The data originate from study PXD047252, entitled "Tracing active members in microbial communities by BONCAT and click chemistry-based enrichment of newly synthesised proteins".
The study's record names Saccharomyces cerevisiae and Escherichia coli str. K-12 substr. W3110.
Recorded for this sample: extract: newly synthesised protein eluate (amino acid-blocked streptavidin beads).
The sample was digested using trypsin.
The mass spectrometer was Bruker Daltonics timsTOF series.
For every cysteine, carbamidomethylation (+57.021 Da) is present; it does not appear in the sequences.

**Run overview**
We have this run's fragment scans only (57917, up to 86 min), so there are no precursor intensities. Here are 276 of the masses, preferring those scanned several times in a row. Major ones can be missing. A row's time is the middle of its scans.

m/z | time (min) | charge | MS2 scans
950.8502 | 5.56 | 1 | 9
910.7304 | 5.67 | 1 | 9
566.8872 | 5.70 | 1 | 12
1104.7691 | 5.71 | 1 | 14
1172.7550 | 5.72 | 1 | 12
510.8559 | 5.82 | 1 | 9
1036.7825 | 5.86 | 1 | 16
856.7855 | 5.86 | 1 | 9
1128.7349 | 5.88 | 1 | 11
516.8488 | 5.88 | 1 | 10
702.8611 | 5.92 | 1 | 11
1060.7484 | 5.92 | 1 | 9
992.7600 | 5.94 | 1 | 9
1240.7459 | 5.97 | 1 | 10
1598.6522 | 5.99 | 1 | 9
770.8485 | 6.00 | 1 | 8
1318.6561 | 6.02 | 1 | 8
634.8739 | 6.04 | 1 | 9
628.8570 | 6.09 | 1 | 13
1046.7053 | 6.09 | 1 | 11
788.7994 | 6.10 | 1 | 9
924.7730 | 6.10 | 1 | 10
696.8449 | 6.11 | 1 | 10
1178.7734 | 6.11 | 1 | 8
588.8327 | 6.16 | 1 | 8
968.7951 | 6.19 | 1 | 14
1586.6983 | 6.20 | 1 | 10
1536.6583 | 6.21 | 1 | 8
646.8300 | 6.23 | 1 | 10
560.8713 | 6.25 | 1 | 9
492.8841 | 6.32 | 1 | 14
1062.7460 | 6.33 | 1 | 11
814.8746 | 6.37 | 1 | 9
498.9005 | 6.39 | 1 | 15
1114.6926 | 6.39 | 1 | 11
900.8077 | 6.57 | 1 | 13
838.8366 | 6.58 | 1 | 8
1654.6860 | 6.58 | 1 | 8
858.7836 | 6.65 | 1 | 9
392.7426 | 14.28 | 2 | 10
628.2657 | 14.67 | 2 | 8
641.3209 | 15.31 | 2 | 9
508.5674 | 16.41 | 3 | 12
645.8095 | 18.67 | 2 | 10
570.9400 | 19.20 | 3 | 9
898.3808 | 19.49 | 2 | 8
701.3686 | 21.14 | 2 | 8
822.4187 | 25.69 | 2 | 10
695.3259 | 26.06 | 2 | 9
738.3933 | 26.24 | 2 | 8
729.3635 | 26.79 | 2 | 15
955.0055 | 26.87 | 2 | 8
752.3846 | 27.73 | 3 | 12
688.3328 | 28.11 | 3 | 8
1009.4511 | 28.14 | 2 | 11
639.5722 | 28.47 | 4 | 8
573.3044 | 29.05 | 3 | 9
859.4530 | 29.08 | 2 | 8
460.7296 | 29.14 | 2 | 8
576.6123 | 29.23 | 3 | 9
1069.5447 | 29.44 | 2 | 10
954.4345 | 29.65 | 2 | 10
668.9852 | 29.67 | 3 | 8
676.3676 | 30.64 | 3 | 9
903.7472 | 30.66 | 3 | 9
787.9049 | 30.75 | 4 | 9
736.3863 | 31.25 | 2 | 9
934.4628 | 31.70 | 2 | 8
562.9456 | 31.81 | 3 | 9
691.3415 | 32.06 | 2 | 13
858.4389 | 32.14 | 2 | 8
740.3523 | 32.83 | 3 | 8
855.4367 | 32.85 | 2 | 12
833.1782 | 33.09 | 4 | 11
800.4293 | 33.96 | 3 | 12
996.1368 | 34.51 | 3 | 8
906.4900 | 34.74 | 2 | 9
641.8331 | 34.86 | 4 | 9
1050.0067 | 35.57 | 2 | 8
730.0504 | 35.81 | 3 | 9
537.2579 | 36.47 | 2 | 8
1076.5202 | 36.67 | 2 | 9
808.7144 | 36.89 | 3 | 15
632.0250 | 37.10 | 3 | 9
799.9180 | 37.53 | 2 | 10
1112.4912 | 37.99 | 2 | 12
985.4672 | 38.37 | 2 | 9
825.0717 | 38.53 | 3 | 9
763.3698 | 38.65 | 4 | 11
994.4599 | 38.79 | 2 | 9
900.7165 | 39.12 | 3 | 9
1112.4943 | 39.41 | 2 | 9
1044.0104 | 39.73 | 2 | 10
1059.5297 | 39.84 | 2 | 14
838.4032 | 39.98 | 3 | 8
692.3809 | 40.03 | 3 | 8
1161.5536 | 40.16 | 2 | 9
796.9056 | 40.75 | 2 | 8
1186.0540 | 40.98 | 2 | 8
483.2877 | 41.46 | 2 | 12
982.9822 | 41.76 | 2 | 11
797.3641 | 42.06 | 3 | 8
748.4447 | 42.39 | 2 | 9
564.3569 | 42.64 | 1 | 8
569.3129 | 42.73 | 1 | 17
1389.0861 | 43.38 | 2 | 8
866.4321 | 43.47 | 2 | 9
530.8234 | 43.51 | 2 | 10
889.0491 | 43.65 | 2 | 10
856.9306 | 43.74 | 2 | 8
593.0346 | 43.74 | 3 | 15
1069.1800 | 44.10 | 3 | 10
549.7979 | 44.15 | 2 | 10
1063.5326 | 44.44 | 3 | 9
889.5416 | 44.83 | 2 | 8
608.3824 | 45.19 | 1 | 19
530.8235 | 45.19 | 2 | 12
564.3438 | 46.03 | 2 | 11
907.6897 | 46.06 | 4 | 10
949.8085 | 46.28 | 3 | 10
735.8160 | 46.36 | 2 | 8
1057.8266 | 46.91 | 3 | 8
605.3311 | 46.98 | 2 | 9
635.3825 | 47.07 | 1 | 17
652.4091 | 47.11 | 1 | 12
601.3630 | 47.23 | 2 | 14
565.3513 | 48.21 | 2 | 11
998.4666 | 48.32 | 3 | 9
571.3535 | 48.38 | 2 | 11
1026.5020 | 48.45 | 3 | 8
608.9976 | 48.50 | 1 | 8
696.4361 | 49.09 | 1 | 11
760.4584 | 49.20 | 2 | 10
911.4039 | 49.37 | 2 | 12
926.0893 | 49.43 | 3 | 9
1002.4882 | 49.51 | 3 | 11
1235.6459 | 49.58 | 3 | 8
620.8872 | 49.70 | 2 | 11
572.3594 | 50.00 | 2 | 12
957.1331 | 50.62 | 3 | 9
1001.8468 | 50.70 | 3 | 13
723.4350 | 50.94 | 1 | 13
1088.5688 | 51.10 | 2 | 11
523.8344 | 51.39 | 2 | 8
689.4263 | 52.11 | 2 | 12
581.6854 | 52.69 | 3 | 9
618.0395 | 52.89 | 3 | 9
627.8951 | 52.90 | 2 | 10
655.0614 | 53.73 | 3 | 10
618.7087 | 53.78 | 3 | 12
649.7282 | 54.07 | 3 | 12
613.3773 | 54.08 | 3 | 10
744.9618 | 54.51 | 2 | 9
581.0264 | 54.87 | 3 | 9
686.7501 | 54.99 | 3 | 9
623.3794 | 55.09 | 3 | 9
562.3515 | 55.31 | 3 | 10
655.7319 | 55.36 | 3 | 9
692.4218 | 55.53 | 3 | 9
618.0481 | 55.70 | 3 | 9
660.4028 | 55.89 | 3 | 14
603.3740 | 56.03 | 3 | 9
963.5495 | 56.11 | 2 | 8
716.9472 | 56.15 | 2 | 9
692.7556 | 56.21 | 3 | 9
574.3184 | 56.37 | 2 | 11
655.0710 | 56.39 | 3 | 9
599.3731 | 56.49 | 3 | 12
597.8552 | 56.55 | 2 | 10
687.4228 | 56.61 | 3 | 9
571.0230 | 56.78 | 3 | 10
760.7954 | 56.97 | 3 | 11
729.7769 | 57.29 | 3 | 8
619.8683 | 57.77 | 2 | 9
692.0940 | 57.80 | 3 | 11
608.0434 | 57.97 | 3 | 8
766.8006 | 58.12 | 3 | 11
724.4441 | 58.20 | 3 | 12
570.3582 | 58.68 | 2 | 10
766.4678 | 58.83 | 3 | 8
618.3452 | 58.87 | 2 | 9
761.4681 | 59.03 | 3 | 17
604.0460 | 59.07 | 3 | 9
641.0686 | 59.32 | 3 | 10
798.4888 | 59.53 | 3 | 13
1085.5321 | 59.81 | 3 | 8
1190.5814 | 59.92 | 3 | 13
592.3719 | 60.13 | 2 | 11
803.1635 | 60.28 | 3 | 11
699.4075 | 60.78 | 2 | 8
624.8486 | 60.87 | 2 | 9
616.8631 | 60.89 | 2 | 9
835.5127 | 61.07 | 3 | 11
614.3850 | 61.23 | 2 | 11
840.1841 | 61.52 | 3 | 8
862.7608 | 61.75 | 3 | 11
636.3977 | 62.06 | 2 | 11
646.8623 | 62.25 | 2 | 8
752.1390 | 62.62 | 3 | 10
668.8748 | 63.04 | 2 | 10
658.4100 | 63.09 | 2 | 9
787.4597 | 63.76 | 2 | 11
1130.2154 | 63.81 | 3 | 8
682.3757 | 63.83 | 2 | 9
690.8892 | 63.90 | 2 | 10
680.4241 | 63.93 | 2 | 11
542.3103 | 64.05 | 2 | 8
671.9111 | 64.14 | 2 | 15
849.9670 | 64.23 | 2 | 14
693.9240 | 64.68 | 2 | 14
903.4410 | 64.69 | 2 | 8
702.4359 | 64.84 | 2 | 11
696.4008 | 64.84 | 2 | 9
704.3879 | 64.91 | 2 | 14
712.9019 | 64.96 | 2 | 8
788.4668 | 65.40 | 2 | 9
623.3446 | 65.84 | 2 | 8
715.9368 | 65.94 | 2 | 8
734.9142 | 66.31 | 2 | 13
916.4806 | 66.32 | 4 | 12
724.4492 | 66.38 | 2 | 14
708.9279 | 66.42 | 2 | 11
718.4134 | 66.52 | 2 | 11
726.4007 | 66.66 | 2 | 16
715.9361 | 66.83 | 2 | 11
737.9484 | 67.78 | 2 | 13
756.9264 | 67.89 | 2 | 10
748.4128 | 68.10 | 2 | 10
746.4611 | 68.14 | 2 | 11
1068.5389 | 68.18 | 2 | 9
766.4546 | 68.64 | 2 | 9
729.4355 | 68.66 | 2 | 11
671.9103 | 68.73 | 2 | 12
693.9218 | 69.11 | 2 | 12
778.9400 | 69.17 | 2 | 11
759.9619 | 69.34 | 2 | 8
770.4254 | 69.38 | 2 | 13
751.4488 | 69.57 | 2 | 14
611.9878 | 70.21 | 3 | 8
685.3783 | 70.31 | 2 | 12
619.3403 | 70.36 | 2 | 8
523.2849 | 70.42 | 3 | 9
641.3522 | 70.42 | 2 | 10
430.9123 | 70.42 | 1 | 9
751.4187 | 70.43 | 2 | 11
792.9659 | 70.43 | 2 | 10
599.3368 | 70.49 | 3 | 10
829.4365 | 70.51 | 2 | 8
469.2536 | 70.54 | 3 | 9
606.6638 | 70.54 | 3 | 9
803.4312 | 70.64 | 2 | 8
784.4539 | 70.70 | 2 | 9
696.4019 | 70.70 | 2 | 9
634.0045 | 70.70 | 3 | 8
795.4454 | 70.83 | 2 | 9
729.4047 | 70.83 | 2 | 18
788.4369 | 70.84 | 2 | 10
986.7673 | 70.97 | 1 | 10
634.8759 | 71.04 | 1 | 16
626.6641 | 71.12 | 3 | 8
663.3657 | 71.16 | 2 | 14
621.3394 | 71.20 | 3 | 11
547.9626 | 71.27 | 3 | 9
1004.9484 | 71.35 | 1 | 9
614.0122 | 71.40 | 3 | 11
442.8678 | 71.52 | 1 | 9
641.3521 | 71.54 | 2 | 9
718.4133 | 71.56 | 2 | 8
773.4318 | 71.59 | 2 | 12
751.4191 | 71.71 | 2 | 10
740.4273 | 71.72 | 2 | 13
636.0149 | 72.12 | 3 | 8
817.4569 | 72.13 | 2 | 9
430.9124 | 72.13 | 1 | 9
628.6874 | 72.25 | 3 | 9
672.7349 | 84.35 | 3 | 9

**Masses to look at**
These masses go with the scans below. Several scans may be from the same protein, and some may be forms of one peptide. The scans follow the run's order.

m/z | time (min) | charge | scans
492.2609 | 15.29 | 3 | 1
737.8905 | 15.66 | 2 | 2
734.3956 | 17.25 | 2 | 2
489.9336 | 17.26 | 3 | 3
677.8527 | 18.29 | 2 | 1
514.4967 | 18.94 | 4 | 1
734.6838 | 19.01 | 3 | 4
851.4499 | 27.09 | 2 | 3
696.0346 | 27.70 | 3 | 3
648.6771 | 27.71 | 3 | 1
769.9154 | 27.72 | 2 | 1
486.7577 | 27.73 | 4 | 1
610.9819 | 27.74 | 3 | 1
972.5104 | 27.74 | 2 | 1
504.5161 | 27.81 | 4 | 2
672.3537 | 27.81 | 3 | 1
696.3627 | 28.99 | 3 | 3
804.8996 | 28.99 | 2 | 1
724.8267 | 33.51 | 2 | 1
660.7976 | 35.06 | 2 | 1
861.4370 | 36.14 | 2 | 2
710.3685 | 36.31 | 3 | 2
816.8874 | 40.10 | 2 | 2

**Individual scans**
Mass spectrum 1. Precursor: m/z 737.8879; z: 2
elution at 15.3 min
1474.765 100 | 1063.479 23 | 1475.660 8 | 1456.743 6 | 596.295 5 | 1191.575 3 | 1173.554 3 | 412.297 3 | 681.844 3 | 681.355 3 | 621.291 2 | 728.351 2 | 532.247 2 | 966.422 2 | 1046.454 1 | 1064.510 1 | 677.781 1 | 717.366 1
Candidate: IGIKPCSEEGTKR, probability 90%
From: Isocitrate dehydrogenase [NADP] (icd, P08200)
Matched peaks: y8 (966.422); y9 (1063.479); y9++ (532.247); y10 (1191.575); y10++ (596.295); y12++ (681.355); b4 (412.297); y9-NH3 (1046.454); y10-H2O (1173.554); precursor (1474.765)

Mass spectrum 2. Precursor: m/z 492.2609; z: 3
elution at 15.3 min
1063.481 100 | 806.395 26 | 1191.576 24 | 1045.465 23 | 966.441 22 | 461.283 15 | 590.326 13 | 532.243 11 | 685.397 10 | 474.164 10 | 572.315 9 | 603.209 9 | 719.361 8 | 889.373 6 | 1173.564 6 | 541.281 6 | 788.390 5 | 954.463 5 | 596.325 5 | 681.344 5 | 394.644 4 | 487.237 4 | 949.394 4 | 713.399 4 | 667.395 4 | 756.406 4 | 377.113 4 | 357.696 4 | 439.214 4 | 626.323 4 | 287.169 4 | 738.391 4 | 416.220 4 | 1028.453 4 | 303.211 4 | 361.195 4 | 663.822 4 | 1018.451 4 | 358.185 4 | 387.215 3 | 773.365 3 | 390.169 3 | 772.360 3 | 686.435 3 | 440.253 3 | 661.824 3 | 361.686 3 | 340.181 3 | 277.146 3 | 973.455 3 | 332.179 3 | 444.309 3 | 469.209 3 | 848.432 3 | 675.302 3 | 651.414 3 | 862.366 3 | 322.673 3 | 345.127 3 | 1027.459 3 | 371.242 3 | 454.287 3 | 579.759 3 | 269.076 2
Same neutral mass as scan 1, in a different charge state and at about the same time. Shared peaks include that scan's y9, y9++, y10 and y12++.
Candidate: IGIKPCSEEGTKR, probability 99%
From: Isocitrate dehydrogenase [NADP] (icd, P08200)
Matched peaks: y2 (303.211); y4 (461.283); y5 (590.326); y6 (719.361); y7 (806.395); y9 (1063.481); y9++ (532.243); y10 (1191.576); y12++ (681.344); b7 (756.406); y5-H2O (572.315); y7-H2O (788.390); y8-NH3 (949.394); y9-H2O (1045.465); y10-H2O (1173.564); b7-H2O (738.391); int. GTK (287.169); int. CSE (377.113); int. PCSE (474.164); int. PCSEE (603.209)

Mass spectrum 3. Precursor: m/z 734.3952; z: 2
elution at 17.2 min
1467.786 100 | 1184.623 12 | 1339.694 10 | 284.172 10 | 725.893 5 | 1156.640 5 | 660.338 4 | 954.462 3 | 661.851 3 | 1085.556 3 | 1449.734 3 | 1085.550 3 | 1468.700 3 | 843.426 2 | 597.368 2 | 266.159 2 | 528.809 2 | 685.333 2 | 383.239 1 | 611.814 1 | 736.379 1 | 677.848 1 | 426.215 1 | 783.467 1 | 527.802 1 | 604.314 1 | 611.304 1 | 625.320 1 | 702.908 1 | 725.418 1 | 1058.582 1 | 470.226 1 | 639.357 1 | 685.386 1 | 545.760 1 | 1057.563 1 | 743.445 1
Candidate: IANDRDSVTLVHK, probability 99%
From: Isocitrate dehydrogenase [NADP] (icd, P08200)
Matched peaks: y2 (284.172); y3 (383.239); y5 (597.368); y7 (783.467); y9++ (527.802); y12++ (677.848); b6 (685.333); b10 (1085.556); b11 (1184.623); y2-H2O (266.159); b9-H2O (954.462); a10 (1057.563); precursor-NH3++ (725.893); precursor (1467.786)

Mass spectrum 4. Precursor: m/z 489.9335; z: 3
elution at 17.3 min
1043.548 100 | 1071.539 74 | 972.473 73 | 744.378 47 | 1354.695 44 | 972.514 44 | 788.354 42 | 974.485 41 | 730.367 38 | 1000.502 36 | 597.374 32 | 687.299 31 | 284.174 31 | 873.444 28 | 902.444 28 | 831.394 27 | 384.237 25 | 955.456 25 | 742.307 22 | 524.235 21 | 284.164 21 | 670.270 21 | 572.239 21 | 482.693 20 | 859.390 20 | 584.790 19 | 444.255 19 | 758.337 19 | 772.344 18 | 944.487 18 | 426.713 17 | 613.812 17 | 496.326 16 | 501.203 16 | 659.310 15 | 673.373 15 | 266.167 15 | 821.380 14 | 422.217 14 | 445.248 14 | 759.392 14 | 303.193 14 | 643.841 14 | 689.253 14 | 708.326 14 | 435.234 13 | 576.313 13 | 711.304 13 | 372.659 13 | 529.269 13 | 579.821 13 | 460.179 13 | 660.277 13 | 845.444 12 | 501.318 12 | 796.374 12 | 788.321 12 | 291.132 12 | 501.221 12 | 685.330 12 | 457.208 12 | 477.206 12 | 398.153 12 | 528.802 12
Same neutral mass as scan 3, at another charge and at about the same time. The peaks in common include scan 3's b6, y2 and y5.
Candidate: IANDRDSVTLVHK, probability 98%
From: Isocitrate dehydrogenase [NADP] (icd, P08200)
Matched peaks: y2 (284.174); y4 (496.326); y5 (597.374); y12 (1354.695); b6 (685.330); b7 (772.344); b9 (972.473); y10-H2O++ (576.313); b9-NH3 (955.456); a9 (944.487)

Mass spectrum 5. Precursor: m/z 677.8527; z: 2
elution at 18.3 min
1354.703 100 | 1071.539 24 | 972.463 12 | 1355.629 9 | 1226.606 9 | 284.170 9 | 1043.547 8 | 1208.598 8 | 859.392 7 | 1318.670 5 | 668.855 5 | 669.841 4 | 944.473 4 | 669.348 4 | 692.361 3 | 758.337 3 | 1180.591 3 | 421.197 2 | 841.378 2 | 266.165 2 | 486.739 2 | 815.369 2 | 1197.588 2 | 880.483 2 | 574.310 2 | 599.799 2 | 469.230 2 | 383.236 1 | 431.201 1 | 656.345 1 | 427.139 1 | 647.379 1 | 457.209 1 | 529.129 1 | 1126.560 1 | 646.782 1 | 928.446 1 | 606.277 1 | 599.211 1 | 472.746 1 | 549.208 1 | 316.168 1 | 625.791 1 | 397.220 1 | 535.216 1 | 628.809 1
Relative to scan 3, this peptide measures about 113.09 Da lighter. The peaks in common include that scan's y2 and y3. Shifted by that mass: scan 3's b10 to 972.463 (b9 here), b11 to 1071.539 (b10 here).
Candidate: ANDRDSVTLVHK, probability 99%
From: Isocitrate dehydrogenase [NADP] (icd, P08200)
Matched peaks: y2 (284.170); y3 (383.236); b4 (457.209); b7 (758.337); b8 (859.392); b9 (972.463); b9++ (486.739); b10 (1071.539); b11 (1208.598); y8-H2O (880.483); b8-H2O (841.378); b8-H2O++ (421.197); a9 (944.473); a10 (1043.547); precursor-H2O++ (668.855); precursor-NH3++ (669.348); precursor (1354.703)

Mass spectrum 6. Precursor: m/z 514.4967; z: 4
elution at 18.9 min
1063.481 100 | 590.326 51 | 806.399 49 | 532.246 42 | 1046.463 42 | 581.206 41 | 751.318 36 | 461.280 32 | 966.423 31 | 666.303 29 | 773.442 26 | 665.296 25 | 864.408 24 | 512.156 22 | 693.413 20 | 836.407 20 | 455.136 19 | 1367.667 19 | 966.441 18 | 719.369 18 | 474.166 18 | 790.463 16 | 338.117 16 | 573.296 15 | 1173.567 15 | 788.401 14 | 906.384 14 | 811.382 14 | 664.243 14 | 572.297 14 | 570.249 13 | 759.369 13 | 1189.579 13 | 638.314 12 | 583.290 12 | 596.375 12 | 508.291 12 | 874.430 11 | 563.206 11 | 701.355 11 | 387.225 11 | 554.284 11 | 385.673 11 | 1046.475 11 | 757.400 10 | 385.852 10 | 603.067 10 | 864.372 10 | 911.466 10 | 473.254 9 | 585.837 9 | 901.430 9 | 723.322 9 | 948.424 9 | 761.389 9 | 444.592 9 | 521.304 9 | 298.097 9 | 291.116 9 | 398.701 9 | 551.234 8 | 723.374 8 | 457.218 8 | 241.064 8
Against scan 1, this peptide measures about 580.20 Da heavier. Recurring here: that scan's y8, y9 and y9++.
Candidate: PEHCGIGIKPCSEEGTKR, probability 99%
From: Isocitrate dehydrogenase [NADP] (icd, P08200)
Matched peaks: y4 (461.280); y5 (590.326); y6 (719.369); y7 (806.399); y8 (966.423); y9 (1063.481); y9++ (532.246); b5 (581.206); b5++ (291.116); b7 (751.318); b8 (864.408); y5-NH3 (573.296); y6-H2O (701.355); y7-H2O (788.401); y8-H2O (948.424); y9-NH3 (1046.463); y10-H2O (1173.567); y14-H2O++ (757.400); b5-H2O (563.206); a7 (723.322); a8 (836.407); int. HC (298.097); int. PCSE (474.166)

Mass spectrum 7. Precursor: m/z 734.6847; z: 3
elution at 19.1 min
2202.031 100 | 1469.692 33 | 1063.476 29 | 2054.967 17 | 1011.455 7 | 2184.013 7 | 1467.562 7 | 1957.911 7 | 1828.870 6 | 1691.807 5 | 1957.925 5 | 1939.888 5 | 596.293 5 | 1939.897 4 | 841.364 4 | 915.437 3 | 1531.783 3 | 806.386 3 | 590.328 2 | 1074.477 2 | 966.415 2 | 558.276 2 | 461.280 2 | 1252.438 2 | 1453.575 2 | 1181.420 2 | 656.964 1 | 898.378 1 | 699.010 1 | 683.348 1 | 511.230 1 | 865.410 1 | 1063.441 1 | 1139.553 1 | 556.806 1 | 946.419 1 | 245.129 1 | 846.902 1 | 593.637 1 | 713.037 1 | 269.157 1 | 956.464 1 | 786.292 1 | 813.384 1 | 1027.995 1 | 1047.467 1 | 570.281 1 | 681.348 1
Compared with scan 6, the neutral mass is about 147.07 Da heavier. Recurring here: scan 6's y4, y5, y7, y8 and y9. Moved by the same mass: scan 6's b7 to 898.378 (b8 here).
Candidate: FPEHCGIGIKPCSEEGTKR, probability 99%
From: Isocitrate dehydrogenase [NADP] (icd, P08200)
Matched peaks: y4 (461.280); y5 (590.328); y7 (806.386); y8 (966.415); y9 (1063.476); y10++ (596.293); y12++ (681.348); y14 (1531.783); y15 (1691.807); y16 (1828.870); y17 (1957.925); y18 (2054.967); y18++ (1027.995); b2 (245.129); b4 (511.230); b7 (841.364); b8 (898.378); b9 (1011.455); b10 (1139.553); b10++ (570.281); y17-H2O (1939.897); precursor (2202.031)

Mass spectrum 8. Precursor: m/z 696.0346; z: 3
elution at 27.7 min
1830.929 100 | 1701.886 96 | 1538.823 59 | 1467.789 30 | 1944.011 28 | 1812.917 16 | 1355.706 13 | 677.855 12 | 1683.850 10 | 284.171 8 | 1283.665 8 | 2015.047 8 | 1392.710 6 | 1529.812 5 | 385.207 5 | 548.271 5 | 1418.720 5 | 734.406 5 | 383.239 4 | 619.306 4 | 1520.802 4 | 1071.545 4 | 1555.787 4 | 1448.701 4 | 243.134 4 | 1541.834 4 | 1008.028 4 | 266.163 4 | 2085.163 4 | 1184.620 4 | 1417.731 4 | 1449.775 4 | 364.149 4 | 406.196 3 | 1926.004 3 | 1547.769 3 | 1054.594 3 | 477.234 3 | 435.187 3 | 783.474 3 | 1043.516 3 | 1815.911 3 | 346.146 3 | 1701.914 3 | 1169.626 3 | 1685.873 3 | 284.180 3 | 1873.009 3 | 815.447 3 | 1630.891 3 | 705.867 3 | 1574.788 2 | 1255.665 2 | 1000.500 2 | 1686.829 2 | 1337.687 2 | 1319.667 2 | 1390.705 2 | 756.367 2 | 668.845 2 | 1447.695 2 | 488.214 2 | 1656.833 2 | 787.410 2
Relative to scan 3, this peptide measures about 618.31 Da heavier. Recurring here: scan 3's y2, y3, y7 and y12++.
Candidate: AAIEYAIANDRDSVTLVHK, probability 99%
From: Isocitrate dehydrogenase [NADP] (icd, P08200)
Matched peaks: y2 (284.171); y3 (383.239); y7 (783.474); y9 (1054.594); y10 (1169.626); y11 (1283.665); y12++ (677.855); y13 (1467.789); y14 (1538.823); y15 (1701.886); y16 (1830.929); y17 (1944.011); y18 (2015.047); y18++ (1008.028); b4 (385.207); b5 (548.271); b6 (619.306); y12-NH3 (1337.687); y12-H2O++ (668.845); y13-H2O (1449.775); y14-H2O (1520.802); y16-H2O (1812.917); y17-H2O (1926.004); b16-NH3 (1686.829); int. IE (243.134); int. EYA (364.149); int. IEY (406.196); int. AIEY (477.234)

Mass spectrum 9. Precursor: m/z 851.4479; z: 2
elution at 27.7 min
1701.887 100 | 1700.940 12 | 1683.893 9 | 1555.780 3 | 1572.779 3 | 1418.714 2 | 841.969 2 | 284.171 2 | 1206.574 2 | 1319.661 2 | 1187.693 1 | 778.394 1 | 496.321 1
Relative to scan 4, the neutral mass is about 234.10 Da heavier. Recurring here: that scan's y2 and y4. Shifted by that mass: that scan's b9 to 1206.574 (b11 here).
Candidate: YAIANDRDSVTLVHK, probability 90%
From: Isocitrate dehydrogenase [NADP] (icd, P08200)
Matched peaks: y2 (284.171); y4 (496.321); b11 (1206.574); b12 (1319.661); b13 (1418.714); b14 (1555.780); b14++ (778.394); precursor (1701.887)

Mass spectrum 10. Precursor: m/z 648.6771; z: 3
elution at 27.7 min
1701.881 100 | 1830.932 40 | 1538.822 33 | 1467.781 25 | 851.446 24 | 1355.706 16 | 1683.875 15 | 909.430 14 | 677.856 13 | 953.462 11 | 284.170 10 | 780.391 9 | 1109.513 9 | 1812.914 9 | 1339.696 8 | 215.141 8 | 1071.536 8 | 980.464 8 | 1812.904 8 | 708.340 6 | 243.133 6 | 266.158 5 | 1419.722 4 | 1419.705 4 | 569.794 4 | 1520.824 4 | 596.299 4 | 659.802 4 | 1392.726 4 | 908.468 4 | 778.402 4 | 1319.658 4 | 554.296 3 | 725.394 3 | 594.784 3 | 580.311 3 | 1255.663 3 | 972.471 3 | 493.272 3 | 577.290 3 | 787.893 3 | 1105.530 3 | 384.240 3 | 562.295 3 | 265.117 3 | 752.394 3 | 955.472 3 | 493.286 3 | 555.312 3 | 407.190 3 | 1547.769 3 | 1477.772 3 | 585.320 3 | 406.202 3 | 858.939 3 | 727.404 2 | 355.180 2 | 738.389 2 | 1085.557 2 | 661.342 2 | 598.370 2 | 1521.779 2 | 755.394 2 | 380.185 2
Compared with scan 8, the neutral mass is about 142.07 Da lighter. Recurring here: that scan's y2, y12++, y13, y14, y15 and y16. Moved by the same mass: that scan's b4 to 243.133 (b2 here), b5 to 406.202 (b3 here).
Candidate: IEYAIANDRDSVTLVHK, probability 90%
From: Isocitrate dehydrogenase [NADP] (icd, P08200)
Matched peaks: y2 (284.170); y10++ (585.320); y12++ (677.856); y13 (1467.781); y14 (1538.822); y15 (1701.881); y15++ (851.446); y16 (1830.932); b2 (243.133); b3 (406.202); y2-H2O (266.158); y13-H2O++ (725.394); y14-H2O (1520.824); y14-NH3 (1521.779); y15-H2O (1683.875); y16-H2O (1812.914); a2 (215.141)

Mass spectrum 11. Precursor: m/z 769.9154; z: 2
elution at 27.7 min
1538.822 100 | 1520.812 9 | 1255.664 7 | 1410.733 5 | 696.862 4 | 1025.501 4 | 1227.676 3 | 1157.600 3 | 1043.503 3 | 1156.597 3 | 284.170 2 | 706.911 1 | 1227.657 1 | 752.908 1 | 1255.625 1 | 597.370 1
Against scan 4, this peptide measures about 71.04 Da heavier. Recurring here: scan 4's y2 and y5. Shifted by that mass: that scan's b9 to 1043.503 (b10 here).
Candidate: AIANDRDSVTLVHK, probability 90%
From: Isocitrate dehydrogenase [NADP] (icd, P08200)
Matched peaks: y2 (284.170); y5 (597.370); b10 (1043.503); b11 (1156.597); b12 (1255.664); b13++ (696.862); b10-H2O (1025.501); a12 (1227.657); precursor (1538.822); b11 iso1 (1157.600)

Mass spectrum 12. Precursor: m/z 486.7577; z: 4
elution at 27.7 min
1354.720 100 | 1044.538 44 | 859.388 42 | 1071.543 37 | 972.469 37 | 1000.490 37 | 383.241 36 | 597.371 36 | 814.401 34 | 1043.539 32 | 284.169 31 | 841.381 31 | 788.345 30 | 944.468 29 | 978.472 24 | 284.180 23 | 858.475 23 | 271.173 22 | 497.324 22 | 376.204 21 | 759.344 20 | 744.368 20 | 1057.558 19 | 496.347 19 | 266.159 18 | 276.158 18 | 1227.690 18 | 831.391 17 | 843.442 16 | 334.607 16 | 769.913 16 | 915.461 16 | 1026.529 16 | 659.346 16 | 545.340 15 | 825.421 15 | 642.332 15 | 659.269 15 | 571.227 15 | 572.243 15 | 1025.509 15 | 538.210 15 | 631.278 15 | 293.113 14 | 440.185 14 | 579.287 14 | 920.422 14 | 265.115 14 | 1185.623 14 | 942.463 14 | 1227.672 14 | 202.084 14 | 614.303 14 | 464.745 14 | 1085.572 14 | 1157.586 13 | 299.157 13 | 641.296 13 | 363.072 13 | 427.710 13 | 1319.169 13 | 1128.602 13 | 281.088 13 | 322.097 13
Relative to scan 4, this peptide measures about 476.22 Da heavier. Shared peaks include scan 4's y2, y5 and y12.
Candidate: IEYAIANDRDSVTLVHK, probability 80%
From: Isocitrate dehydrogenase [NADP] (icd, P08200), if the peptide is right
Matched peaks: y2 (284.169); y3 (383.241); y5 (597.371); y11++ (642.332); y12 (1354.720); y14++ (769.913); y2-H2O (266.159)

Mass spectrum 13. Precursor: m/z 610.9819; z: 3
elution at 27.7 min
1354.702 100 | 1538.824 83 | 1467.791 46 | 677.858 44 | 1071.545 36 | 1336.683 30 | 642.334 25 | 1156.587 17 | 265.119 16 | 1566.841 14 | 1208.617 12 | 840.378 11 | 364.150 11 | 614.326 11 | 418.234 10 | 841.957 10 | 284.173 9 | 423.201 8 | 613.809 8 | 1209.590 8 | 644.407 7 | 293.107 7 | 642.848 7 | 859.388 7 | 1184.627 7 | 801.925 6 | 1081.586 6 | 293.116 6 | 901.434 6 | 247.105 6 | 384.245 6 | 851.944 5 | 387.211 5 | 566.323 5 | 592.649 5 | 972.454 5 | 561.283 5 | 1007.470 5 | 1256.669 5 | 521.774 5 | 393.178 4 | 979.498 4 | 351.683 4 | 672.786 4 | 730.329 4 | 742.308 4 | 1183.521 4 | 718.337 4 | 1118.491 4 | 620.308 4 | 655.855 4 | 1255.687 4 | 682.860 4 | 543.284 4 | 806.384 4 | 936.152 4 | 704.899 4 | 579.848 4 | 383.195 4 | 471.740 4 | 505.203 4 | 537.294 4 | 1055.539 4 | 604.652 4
Candidate: EYAIANDRDSVTLVHK, probability 50%
From: Isocitrate dehydrogenase [NADP] (icd, P08200), if the peptide is right
Matched peaks: y2 (284.173); y11++ (642.334); y12 (1354.702); y12++ (677.858); y13 (1467.791); y14 (1538.824); b2 (293.116); b3 (364.150); y12-H2O (1336.683); a2 (265.119)

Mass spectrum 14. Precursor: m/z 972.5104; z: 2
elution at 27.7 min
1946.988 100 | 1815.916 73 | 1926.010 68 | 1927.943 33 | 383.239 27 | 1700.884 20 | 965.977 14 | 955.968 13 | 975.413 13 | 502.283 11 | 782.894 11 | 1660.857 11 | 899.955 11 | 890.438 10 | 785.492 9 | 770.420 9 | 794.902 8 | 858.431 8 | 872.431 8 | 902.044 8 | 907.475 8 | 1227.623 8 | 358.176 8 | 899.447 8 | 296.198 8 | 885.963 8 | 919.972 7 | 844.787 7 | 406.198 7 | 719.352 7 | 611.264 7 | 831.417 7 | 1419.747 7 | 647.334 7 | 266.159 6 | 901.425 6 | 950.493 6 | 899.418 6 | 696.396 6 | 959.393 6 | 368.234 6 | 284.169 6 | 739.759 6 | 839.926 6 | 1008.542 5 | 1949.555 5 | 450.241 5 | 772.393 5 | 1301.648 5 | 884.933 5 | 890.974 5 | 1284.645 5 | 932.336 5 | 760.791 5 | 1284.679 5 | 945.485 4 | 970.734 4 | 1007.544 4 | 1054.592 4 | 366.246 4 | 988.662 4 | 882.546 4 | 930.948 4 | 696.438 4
Against scan 8, this peptide measures about 142.08 Da lighter. Recurring here: scan 8's y2, y3 and y9. Shifted by that mass: scan 8's b5 to 406.198 (b3 here).
Candidate: IEYAIANDRDSVTLVHK, probability 75%
From: Isocitrate dehydrogenase [NADP] (icd, P08200), if the peptide is right
Matched peaks: y2 (284.169); y3 (383.239); y6 (696.438); y9 (1054.592); b3 (406.198); b8 (890.438); b15 (1660.857); b16++ (899.447); y2-H2O (266.159); y16-NH3++ (907.475); b8-H2O (872.431); b14-H2O++ (772.393); b16++ iso1 (899.955)

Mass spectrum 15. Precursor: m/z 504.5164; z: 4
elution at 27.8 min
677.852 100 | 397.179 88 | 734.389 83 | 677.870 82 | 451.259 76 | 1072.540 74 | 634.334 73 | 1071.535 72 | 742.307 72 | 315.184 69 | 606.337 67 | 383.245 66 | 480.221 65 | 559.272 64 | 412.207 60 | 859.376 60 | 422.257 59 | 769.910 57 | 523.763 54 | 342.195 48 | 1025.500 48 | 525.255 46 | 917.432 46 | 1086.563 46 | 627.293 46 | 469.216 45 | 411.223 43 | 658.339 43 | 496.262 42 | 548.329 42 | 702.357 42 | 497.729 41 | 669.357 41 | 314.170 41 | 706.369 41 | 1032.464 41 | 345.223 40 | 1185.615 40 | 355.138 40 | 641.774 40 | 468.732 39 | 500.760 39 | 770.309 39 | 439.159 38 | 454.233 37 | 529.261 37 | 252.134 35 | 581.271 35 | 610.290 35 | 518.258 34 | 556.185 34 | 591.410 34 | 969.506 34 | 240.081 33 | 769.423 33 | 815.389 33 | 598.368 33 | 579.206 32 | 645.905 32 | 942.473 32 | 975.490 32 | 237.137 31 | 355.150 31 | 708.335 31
Against scan 8, the neutral mass is about 71.05 Da lighter. The peaks in common include scan 8's y3 and y12++. Moved by the same mass: scan 8's b4 to 314.170 (b3 here).
Candidate: AIEYAIANDRDSVTLVHK, probability 55%
From: Isocitrate dehydrogenase [NADP] (icd, P08200), if the peptide is right
Matched peaks: y3 (383.245); y12++ (677.852); y13++ (734.389); y14++ (769.910); b3 (314.170); b10++ (559.272); y12-NH3++ (669.357)

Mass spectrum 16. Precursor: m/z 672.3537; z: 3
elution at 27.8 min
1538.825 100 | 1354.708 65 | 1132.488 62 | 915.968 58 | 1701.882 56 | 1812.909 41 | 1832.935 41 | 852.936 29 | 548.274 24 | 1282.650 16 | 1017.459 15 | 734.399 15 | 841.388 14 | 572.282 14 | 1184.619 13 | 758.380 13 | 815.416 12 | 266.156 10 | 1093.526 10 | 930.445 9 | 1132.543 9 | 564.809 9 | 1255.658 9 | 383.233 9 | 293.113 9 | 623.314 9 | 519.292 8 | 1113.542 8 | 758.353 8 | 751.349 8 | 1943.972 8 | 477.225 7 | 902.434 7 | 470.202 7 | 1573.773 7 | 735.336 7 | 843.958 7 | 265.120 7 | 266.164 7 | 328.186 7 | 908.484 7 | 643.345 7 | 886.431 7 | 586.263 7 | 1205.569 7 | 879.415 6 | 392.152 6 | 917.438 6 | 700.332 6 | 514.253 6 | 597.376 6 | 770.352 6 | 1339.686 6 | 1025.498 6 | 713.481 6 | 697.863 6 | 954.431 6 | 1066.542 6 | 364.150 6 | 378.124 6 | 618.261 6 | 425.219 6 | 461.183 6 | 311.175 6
Relative to scan 8, this peptide measures about 71.04 Da lighter. Shared peaks include that scan's y3, y14 and y15. Moved by the same mass: scan 8's b6 to 548.274 (b5 here).
Candidate: AIEYAIANDRDSVTLVHK, probability 90%
From: Isocitrate dehydrogenase [NADP] (icd, P08200)
Matched peaks: y3 (383.233); y5 (597.376); y12 (1354.708); y13++ (734.399); y14 (1538.825); y15 (1701.882); y16++ (915.968); b5 (548.274); y9-NH3++ (519.292); y16-H2O (1812.909); b6-H2O (643.345); int. EY-CO (265.120); int. EY (293.113); int. EYA (364.150)

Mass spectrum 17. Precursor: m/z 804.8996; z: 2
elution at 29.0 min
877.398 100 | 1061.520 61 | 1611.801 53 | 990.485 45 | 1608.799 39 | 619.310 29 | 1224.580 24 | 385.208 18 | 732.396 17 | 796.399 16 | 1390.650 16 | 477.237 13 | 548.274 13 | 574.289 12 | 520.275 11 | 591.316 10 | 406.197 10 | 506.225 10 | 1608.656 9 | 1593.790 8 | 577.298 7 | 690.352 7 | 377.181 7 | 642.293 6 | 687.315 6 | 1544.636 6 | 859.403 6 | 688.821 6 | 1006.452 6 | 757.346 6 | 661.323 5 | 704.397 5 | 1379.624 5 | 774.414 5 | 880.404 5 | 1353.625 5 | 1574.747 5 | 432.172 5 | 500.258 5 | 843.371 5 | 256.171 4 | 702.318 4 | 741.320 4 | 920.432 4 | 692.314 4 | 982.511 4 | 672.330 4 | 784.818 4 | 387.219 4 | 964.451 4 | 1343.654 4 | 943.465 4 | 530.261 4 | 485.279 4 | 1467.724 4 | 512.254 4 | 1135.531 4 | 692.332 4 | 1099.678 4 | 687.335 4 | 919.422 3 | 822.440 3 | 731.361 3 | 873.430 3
Compared with scan 8, this peptide measures about 477.30 Da lighter. The peaks in common include that scan's b4, b5 and b6. Shifted by that mass: scan 8's y9 to 577.298 (y5 here), y10 to 692.314 (y6 here), y13 to 990.485 (y9 here), y14 to 1061.520 (y10 here), y15 to 1224.580 (y11 here).
Candidate: AAIEYAIANDRDSVT, probability 99%
From: Isocitrate dehydrogenase [NADP] (icd, P08200)
Matched peaks: y5 (577.298); y6 (692.314); y8 (877.398); y9 (990.485); y10 (1061.520); y11 (1224.580); y12 (1353.625); b3 (256.171); b4 (385.208); b5 (548.274); b6 (619.310); b7 (732.396); b13 (1390.650); y8-H2O (859.403); b5-H2O (530.261); b13-NH3++ (687.315); a5 (520.275); a6 (591.316); a7 (704.397); precursor-NH3++ (796.399); int. IEY (406.197); int. AIEY (477.237)

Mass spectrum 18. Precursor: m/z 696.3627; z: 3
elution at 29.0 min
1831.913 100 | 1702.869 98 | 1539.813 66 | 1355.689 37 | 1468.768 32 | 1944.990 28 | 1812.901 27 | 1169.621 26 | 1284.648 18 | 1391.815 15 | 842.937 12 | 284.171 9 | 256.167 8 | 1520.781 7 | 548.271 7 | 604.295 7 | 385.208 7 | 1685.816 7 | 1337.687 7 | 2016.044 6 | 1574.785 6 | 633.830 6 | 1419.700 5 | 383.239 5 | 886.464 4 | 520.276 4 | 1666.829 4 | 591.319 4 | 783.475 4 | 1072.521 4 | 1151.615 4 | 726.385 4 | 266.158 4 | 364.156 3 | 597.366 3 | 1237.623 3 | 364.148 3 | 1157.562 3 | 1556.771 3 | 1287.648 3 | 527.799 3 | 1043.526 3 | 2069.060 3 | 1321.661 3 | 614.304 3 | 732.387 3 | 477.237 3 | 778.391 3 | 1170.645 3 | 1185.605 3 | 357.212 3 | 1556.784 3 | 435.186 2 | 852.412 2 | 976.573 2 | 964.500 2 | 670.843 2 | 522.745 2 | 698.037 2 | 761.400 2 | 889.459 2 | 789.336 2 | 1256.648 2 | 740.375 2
Relative to scan 8, the neutral mass is about 0.98 Da heavier. Recurring here: scan 8's b4, b5, y2, y3, y7 and y10. Shifted by that mass: scan 8's y11 to 1284.648, y13 to 1468.768, y14 to 1539.813, y15 to 1702.869, y16 to 1831.913.
Candidate: AAIEYAIAN[Deamidated]DRDSVTLVHK, probability 99%
From: Isocitrate dehydrogenase [NADP] (icd, P08200)
Matched peaks: y2 (284.171); y3 (383.239); y5 (597.366); y7 (783.475); y9++ (527.799); y10 (1169.621); y11 (1284.648); y12 (1355.689); y13 (1468.768); y14 (1539.813); y15 (1702.869); y16 (1831.913); y17 (1944.990); y18 (2016.044); b3 (256.167); b4 (385.208); b5 (548.271); b7 (732.387); y2-H2O (266.158); y10-H2O (1151.615); y11-H2O++ (633.830); y12-H2O (1337.687); y13-NH3++ (726.385); y14-H2O++ (761.400); y15-NH3 (1685.816); y15-H2O++ (842.937); y17-NH3++ (964.500); a4 (357.212); a5 (520.276); int. EYA (364.148)

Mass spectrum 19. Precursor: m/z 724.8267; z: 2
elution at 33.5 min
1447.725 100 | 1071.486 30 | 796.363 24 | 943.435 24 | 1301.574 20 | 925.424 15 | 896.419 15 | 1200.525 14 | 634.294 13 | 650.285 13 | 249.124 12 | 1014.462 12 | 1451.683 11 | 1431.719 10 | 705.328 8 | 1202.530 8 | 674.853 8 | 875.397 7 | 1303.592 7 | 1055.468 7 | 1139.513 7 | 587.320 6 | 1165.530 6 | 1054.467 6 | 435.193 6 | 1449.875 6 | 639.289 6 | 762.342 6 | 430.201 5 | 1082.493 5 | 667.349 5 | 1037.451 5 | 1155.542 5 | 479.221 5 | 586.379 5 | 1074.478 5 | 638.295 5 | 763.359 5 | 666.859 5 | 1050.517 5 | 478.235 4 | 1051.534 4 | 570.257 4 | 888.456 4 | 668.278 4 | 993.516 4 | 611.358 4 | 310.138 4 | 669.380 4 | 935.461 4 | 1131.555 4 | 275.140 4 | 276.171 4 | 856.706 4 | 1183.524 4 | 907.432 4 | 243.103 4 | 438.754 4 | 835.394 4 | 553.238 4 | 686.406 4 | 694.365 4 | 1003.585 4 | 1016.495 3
Candidate: FTEGAFKDWGYQ, probability 99%
From: Isocitrate dehydrogenase [NADP] (icd, P08200)
Matched peaks: y2 (310.138); y4 (553.238); y5 (668.278); y6 (796.363); y7 (943.435); y8 (1014.462); y9 (1071.486); y10 (1200.525); y11 (1301.574); b2 (249.124); b4 (435.193); b8 (896.419); b9 (1082.493); b10 (1139.513); b10++ (570.257); y7-H2O (925.424); y9-NH3 (1054.467); y10-NH3 (1183.524); y9-NH3 iso1 (1055.468)

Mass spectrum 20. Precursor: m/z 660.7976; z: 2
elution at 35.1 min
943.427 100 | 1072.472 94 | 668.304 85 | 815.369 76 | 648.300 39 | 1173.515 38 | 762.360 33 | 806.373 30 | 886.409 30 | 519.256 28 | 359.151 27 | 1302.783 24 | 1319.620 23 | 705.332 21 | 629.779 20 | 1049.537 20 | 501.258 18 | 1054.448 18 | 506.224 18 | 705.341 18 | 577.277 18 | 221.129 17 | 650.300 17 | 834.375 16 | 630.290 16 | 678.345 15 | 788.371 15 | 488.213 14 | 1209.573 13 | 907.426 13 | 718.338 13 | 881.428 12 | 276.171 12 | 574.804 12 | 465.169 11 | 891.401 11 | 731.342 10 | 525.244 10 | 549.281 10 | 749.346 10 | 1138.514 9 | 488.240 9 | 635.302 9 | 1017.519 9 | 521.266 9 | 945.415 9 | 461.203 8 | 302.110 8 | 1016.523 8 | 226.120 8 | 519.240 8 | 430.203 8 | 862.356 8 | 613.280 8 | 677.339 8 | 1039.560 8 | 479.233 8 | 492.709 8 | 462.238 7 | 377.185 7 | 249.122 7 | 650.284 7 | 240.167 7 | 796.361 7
Compared with scan 19, the neutral mass is about 128.06 Da lighter. Shared peaks include that scan's b2. Moved by the same mass: scan 19's y6 to 668.304 (y5 here), y7 to 815.369 (y6 here), y8 to 886.409 (y7 here), y9 to 943.427 (y8 here), y10 to 1072.472 (y9 here).
Candidate: FTEGAFKDWGY, probability 99%
From: Isocitrate dehydrogenase [NADP] (icd, P08200)
Matched peaks: y5 (668.304); y6 (815.369); y7 (886.409); y8 (943.427); y9 (1072.472); y10 (1173.515); b2 (249.122); b5 (506.224); y5-H2O (650.300); y9-H2O (1054.448); b5-H2O (488.213); a2 (221.129); int. FK (276.171); int. DW (302.110); int. FKDW (577.277)

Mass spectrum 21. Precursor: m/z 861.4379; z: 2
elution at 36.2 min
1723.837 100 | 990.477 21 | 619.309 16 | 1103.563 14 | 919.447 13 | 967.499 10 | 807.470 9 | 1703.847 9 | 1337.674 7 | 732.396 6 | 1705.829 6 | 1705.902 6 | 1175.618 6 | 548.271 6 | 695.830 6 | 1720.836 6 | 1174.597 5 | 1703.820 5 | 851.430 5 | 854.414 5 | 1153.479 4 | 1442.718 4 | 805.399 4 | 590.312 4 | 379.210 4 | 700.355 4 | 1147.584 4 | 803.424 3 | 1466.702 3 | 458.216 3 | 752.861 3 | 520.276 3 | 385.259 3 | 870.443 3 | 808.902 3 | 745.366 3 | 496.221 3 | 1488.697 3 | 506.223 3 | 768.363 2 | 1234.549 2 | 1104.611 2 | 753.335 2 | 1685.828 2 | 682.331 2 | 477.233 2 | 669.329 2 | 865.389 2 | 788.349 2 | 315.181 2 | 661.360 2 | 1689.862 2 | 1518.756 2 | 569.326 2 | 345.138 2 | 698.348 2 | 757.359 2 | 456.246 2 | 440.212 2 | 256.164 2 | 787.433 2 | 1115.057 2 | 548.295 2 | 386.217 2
Compared with scan 17, this peptide measures about 113.08 Da heavier. Shared peaks include that scan's b3, b5, b6 and b7. Shifted by that mass: that scan's y6 to 805.399 (y7 here), y8 to 990.477 (y9 here), y9 to 1103.563 (y10 here), y10 to 1174.597 (y11 here), y11 to 1337.674 (y12 here).
Candidate: AAIEYAIANDRDSVTL, probability 99%
From: Isocitrate dehydrogenase [NADP] (icd, P08200)
Matched peaks: y7 (805.399); y8 (919.447); y9 (990.477); y10 (1103.563); y11 (1174.597); y12 (1337.674); y12++ (669.329); y13 (1466.702); b3 (256.164); b5 (548.271); b6 (619.309); b7 (732.396); b8 (803.424); b13++ (695.830); b14++ (745.366); a5 (520.276); int. AIEY (477.233)

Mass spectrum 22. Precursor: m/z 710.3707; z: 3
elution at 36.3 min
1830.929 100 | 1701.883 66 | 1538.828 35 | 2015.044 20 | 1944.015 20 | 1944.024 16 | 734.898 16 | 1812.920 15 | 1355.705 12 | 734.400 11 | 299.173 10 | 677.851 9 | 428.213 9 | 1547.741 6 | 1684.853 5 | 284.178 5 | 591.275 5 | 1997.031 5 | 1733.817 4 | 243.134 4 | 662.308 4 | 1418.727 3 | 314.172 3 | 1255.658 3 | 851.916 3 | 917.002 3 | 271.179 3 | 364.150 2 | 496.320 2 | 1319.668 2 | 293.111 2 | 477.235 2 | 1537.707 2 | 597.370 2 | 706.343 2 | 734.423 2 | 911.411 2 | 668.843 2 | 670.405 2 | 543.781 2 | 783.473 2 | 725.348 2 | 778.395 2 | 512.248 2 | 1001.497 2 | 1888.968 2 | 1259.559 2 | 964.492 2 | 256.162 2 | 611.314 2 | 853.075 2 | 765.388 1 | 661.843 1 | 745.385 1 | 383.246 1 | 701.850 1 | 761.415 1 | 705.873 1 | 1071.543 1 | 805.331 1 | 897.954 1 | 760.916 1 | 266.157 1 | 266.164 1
Relative to scan 8, this peptide measures about 43.01 Da heavier. Shared peaks include that scan's y3, y7, y12++, y14, y15, y16, y17 and y18. Shifted by that mass: that scan's b4 to 428.213, b5 to 591.275, b6 to 662.308.
Candidate: [Carbamyl]-AAIEYAIANDRDSVTLVHK, probability 85%
From: Isocitrate dehydrogenase [NADP] (icd, P08200)
Matched peaks: y3 (383.246); y4 (496.320); y5 (597.370); y7 (783.473); y12++ (677.851); y13++ (734.400); y14 (1538.828); y15 (1701.883); y16 (1830.929); y17 (1944.015); y18 (2015.044); b3 (299.173); b4 (428.213); b5 (591.275); b6 (662.308); y12-H2O++ (668.843); y14-H2O++ (760.916); y14-NH3++ (761.415); y15-NH3 (1684.853); y16-H2O (1812.920); y18-H2O (1997.031); a3 (271.179); int. IE (243.134); int. AIA (256.162); int. EY (293.111); int. AIE (314.172); int. EYA (364.150); int. AIEY (477.235); y13++ iso1 (734.898)

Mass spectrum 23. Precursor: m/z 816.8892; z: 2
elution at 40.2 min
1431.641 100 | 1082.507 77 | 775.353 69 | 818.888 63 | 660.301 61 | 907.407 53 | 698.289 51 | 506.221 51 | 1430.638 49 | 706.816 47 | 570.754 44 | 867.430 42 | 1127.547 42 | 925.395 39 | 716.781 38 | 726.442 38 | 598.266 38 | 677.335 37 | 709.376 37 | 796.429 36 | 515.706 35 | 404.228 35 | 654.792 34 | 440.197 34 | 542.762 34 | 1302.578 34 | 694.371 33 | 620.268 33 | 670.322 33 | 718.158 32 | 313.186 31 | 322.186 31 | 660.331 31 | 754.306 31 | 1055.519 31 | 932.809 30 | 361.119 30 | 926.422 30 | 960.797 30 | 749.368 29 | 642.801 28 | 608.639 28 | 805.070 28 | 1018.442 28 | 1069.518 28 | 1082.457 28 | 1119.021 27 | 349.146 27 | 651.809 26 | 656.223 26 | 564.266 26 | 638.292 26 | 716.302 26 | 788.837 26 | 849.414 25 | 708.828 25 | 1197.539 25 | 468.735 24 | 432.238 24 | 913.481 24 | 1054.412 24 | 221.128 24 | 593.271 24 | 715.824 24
Candidate: FTEGAFKDWGYQLA, probability 55%
From: Isocitrate dehydrogenase [NADP] (icd, P08200), if the peptide is right
Matched peaks: y9 (1127.547); b5 (506.221); b9 (1082.507); b11 (1302.578); b12 (1430.638); b12++ (715.824); y3-H2O (313.186); b8-NH3++ (440.197); b12-H2O++ (706.816); a2 (221.128)

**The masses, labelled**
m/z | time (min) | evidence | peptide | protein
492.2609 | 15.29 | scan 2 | IGIKPCSEEGTKR | icd
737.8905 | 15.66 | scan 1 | IGIKPCSEEGTKR | icd
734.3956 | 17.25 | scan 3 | IANDRDSVTLVHK | icd
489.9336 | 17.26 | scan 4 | IANDRDSVTLVHK | icd
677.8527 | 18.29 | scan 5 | ANDRDSVTLVHK | icd
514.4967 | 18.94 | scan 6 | PEHCGIGIKPCSEEGTKR | icd
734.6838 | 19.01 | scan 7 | FPEHCGIGIKPCSEEGTKR | icd
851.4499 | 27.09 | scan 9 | YAIANDRDSVTLVHK | icd
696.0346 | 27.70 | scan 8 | AAIEYAIANDRDSVTLVHK | icd
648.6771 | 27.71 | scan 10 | IEYAIANDRDSVTLVHK | icd
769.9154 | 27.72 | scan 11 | AIANDRDSVTLVHK | icd
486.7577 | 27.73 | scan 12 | IEYAIANDRDSVTLVHK (uncertain) | icd, if the peptide is right
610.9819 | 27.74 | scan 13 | EYAIANDRDSVTLVHK (only a guess) | icd, if the peptide is right
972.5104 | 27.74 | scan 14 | IEYAIANDRDSVTLVHK (uncertain) | icd, if the peptide is right
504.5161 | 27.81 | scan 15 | AIEYAIANDRDSVTLVHK (uncertain) | icd, if the peptide is right
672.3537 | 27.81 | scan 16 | AIEYAIANDRDSVTLVHK | icd
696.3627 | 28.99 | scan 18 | AAIEYAIAN[Deamidated]DRDSVTLVHK | icd
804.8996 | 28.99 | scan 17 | AAIEYAIANDRDSVT | icd
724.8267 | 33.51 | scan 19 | FTEGAFKDWGYQ | icd
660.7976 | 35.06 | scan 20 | FTEGAFKDWGY | icd
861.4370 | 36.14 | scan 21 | AAIEYAIANDRDSVTL | icd
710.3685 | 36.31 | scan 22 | [Carbamyl]-AAIEYAIANDRDSVTLVHK | icd
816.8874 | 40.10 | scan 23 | FTEGAFKDWGYQLA (uncertain) | icd, if the peptide is right

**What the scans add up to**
- Scans 1, 2, 3, 4, 5, 6, 7, 8, 9, 10, 11, 16, 17, 18, 19, 20, 21 and 22: 14 peptides of Isocitrate dehydrogenase [NADP] (icd, P08200). These scans cover residues 190-208, 212-230 and 236-247 of its 416 residues. Scans 12, 13, 14, 15 and 23 may belong here too.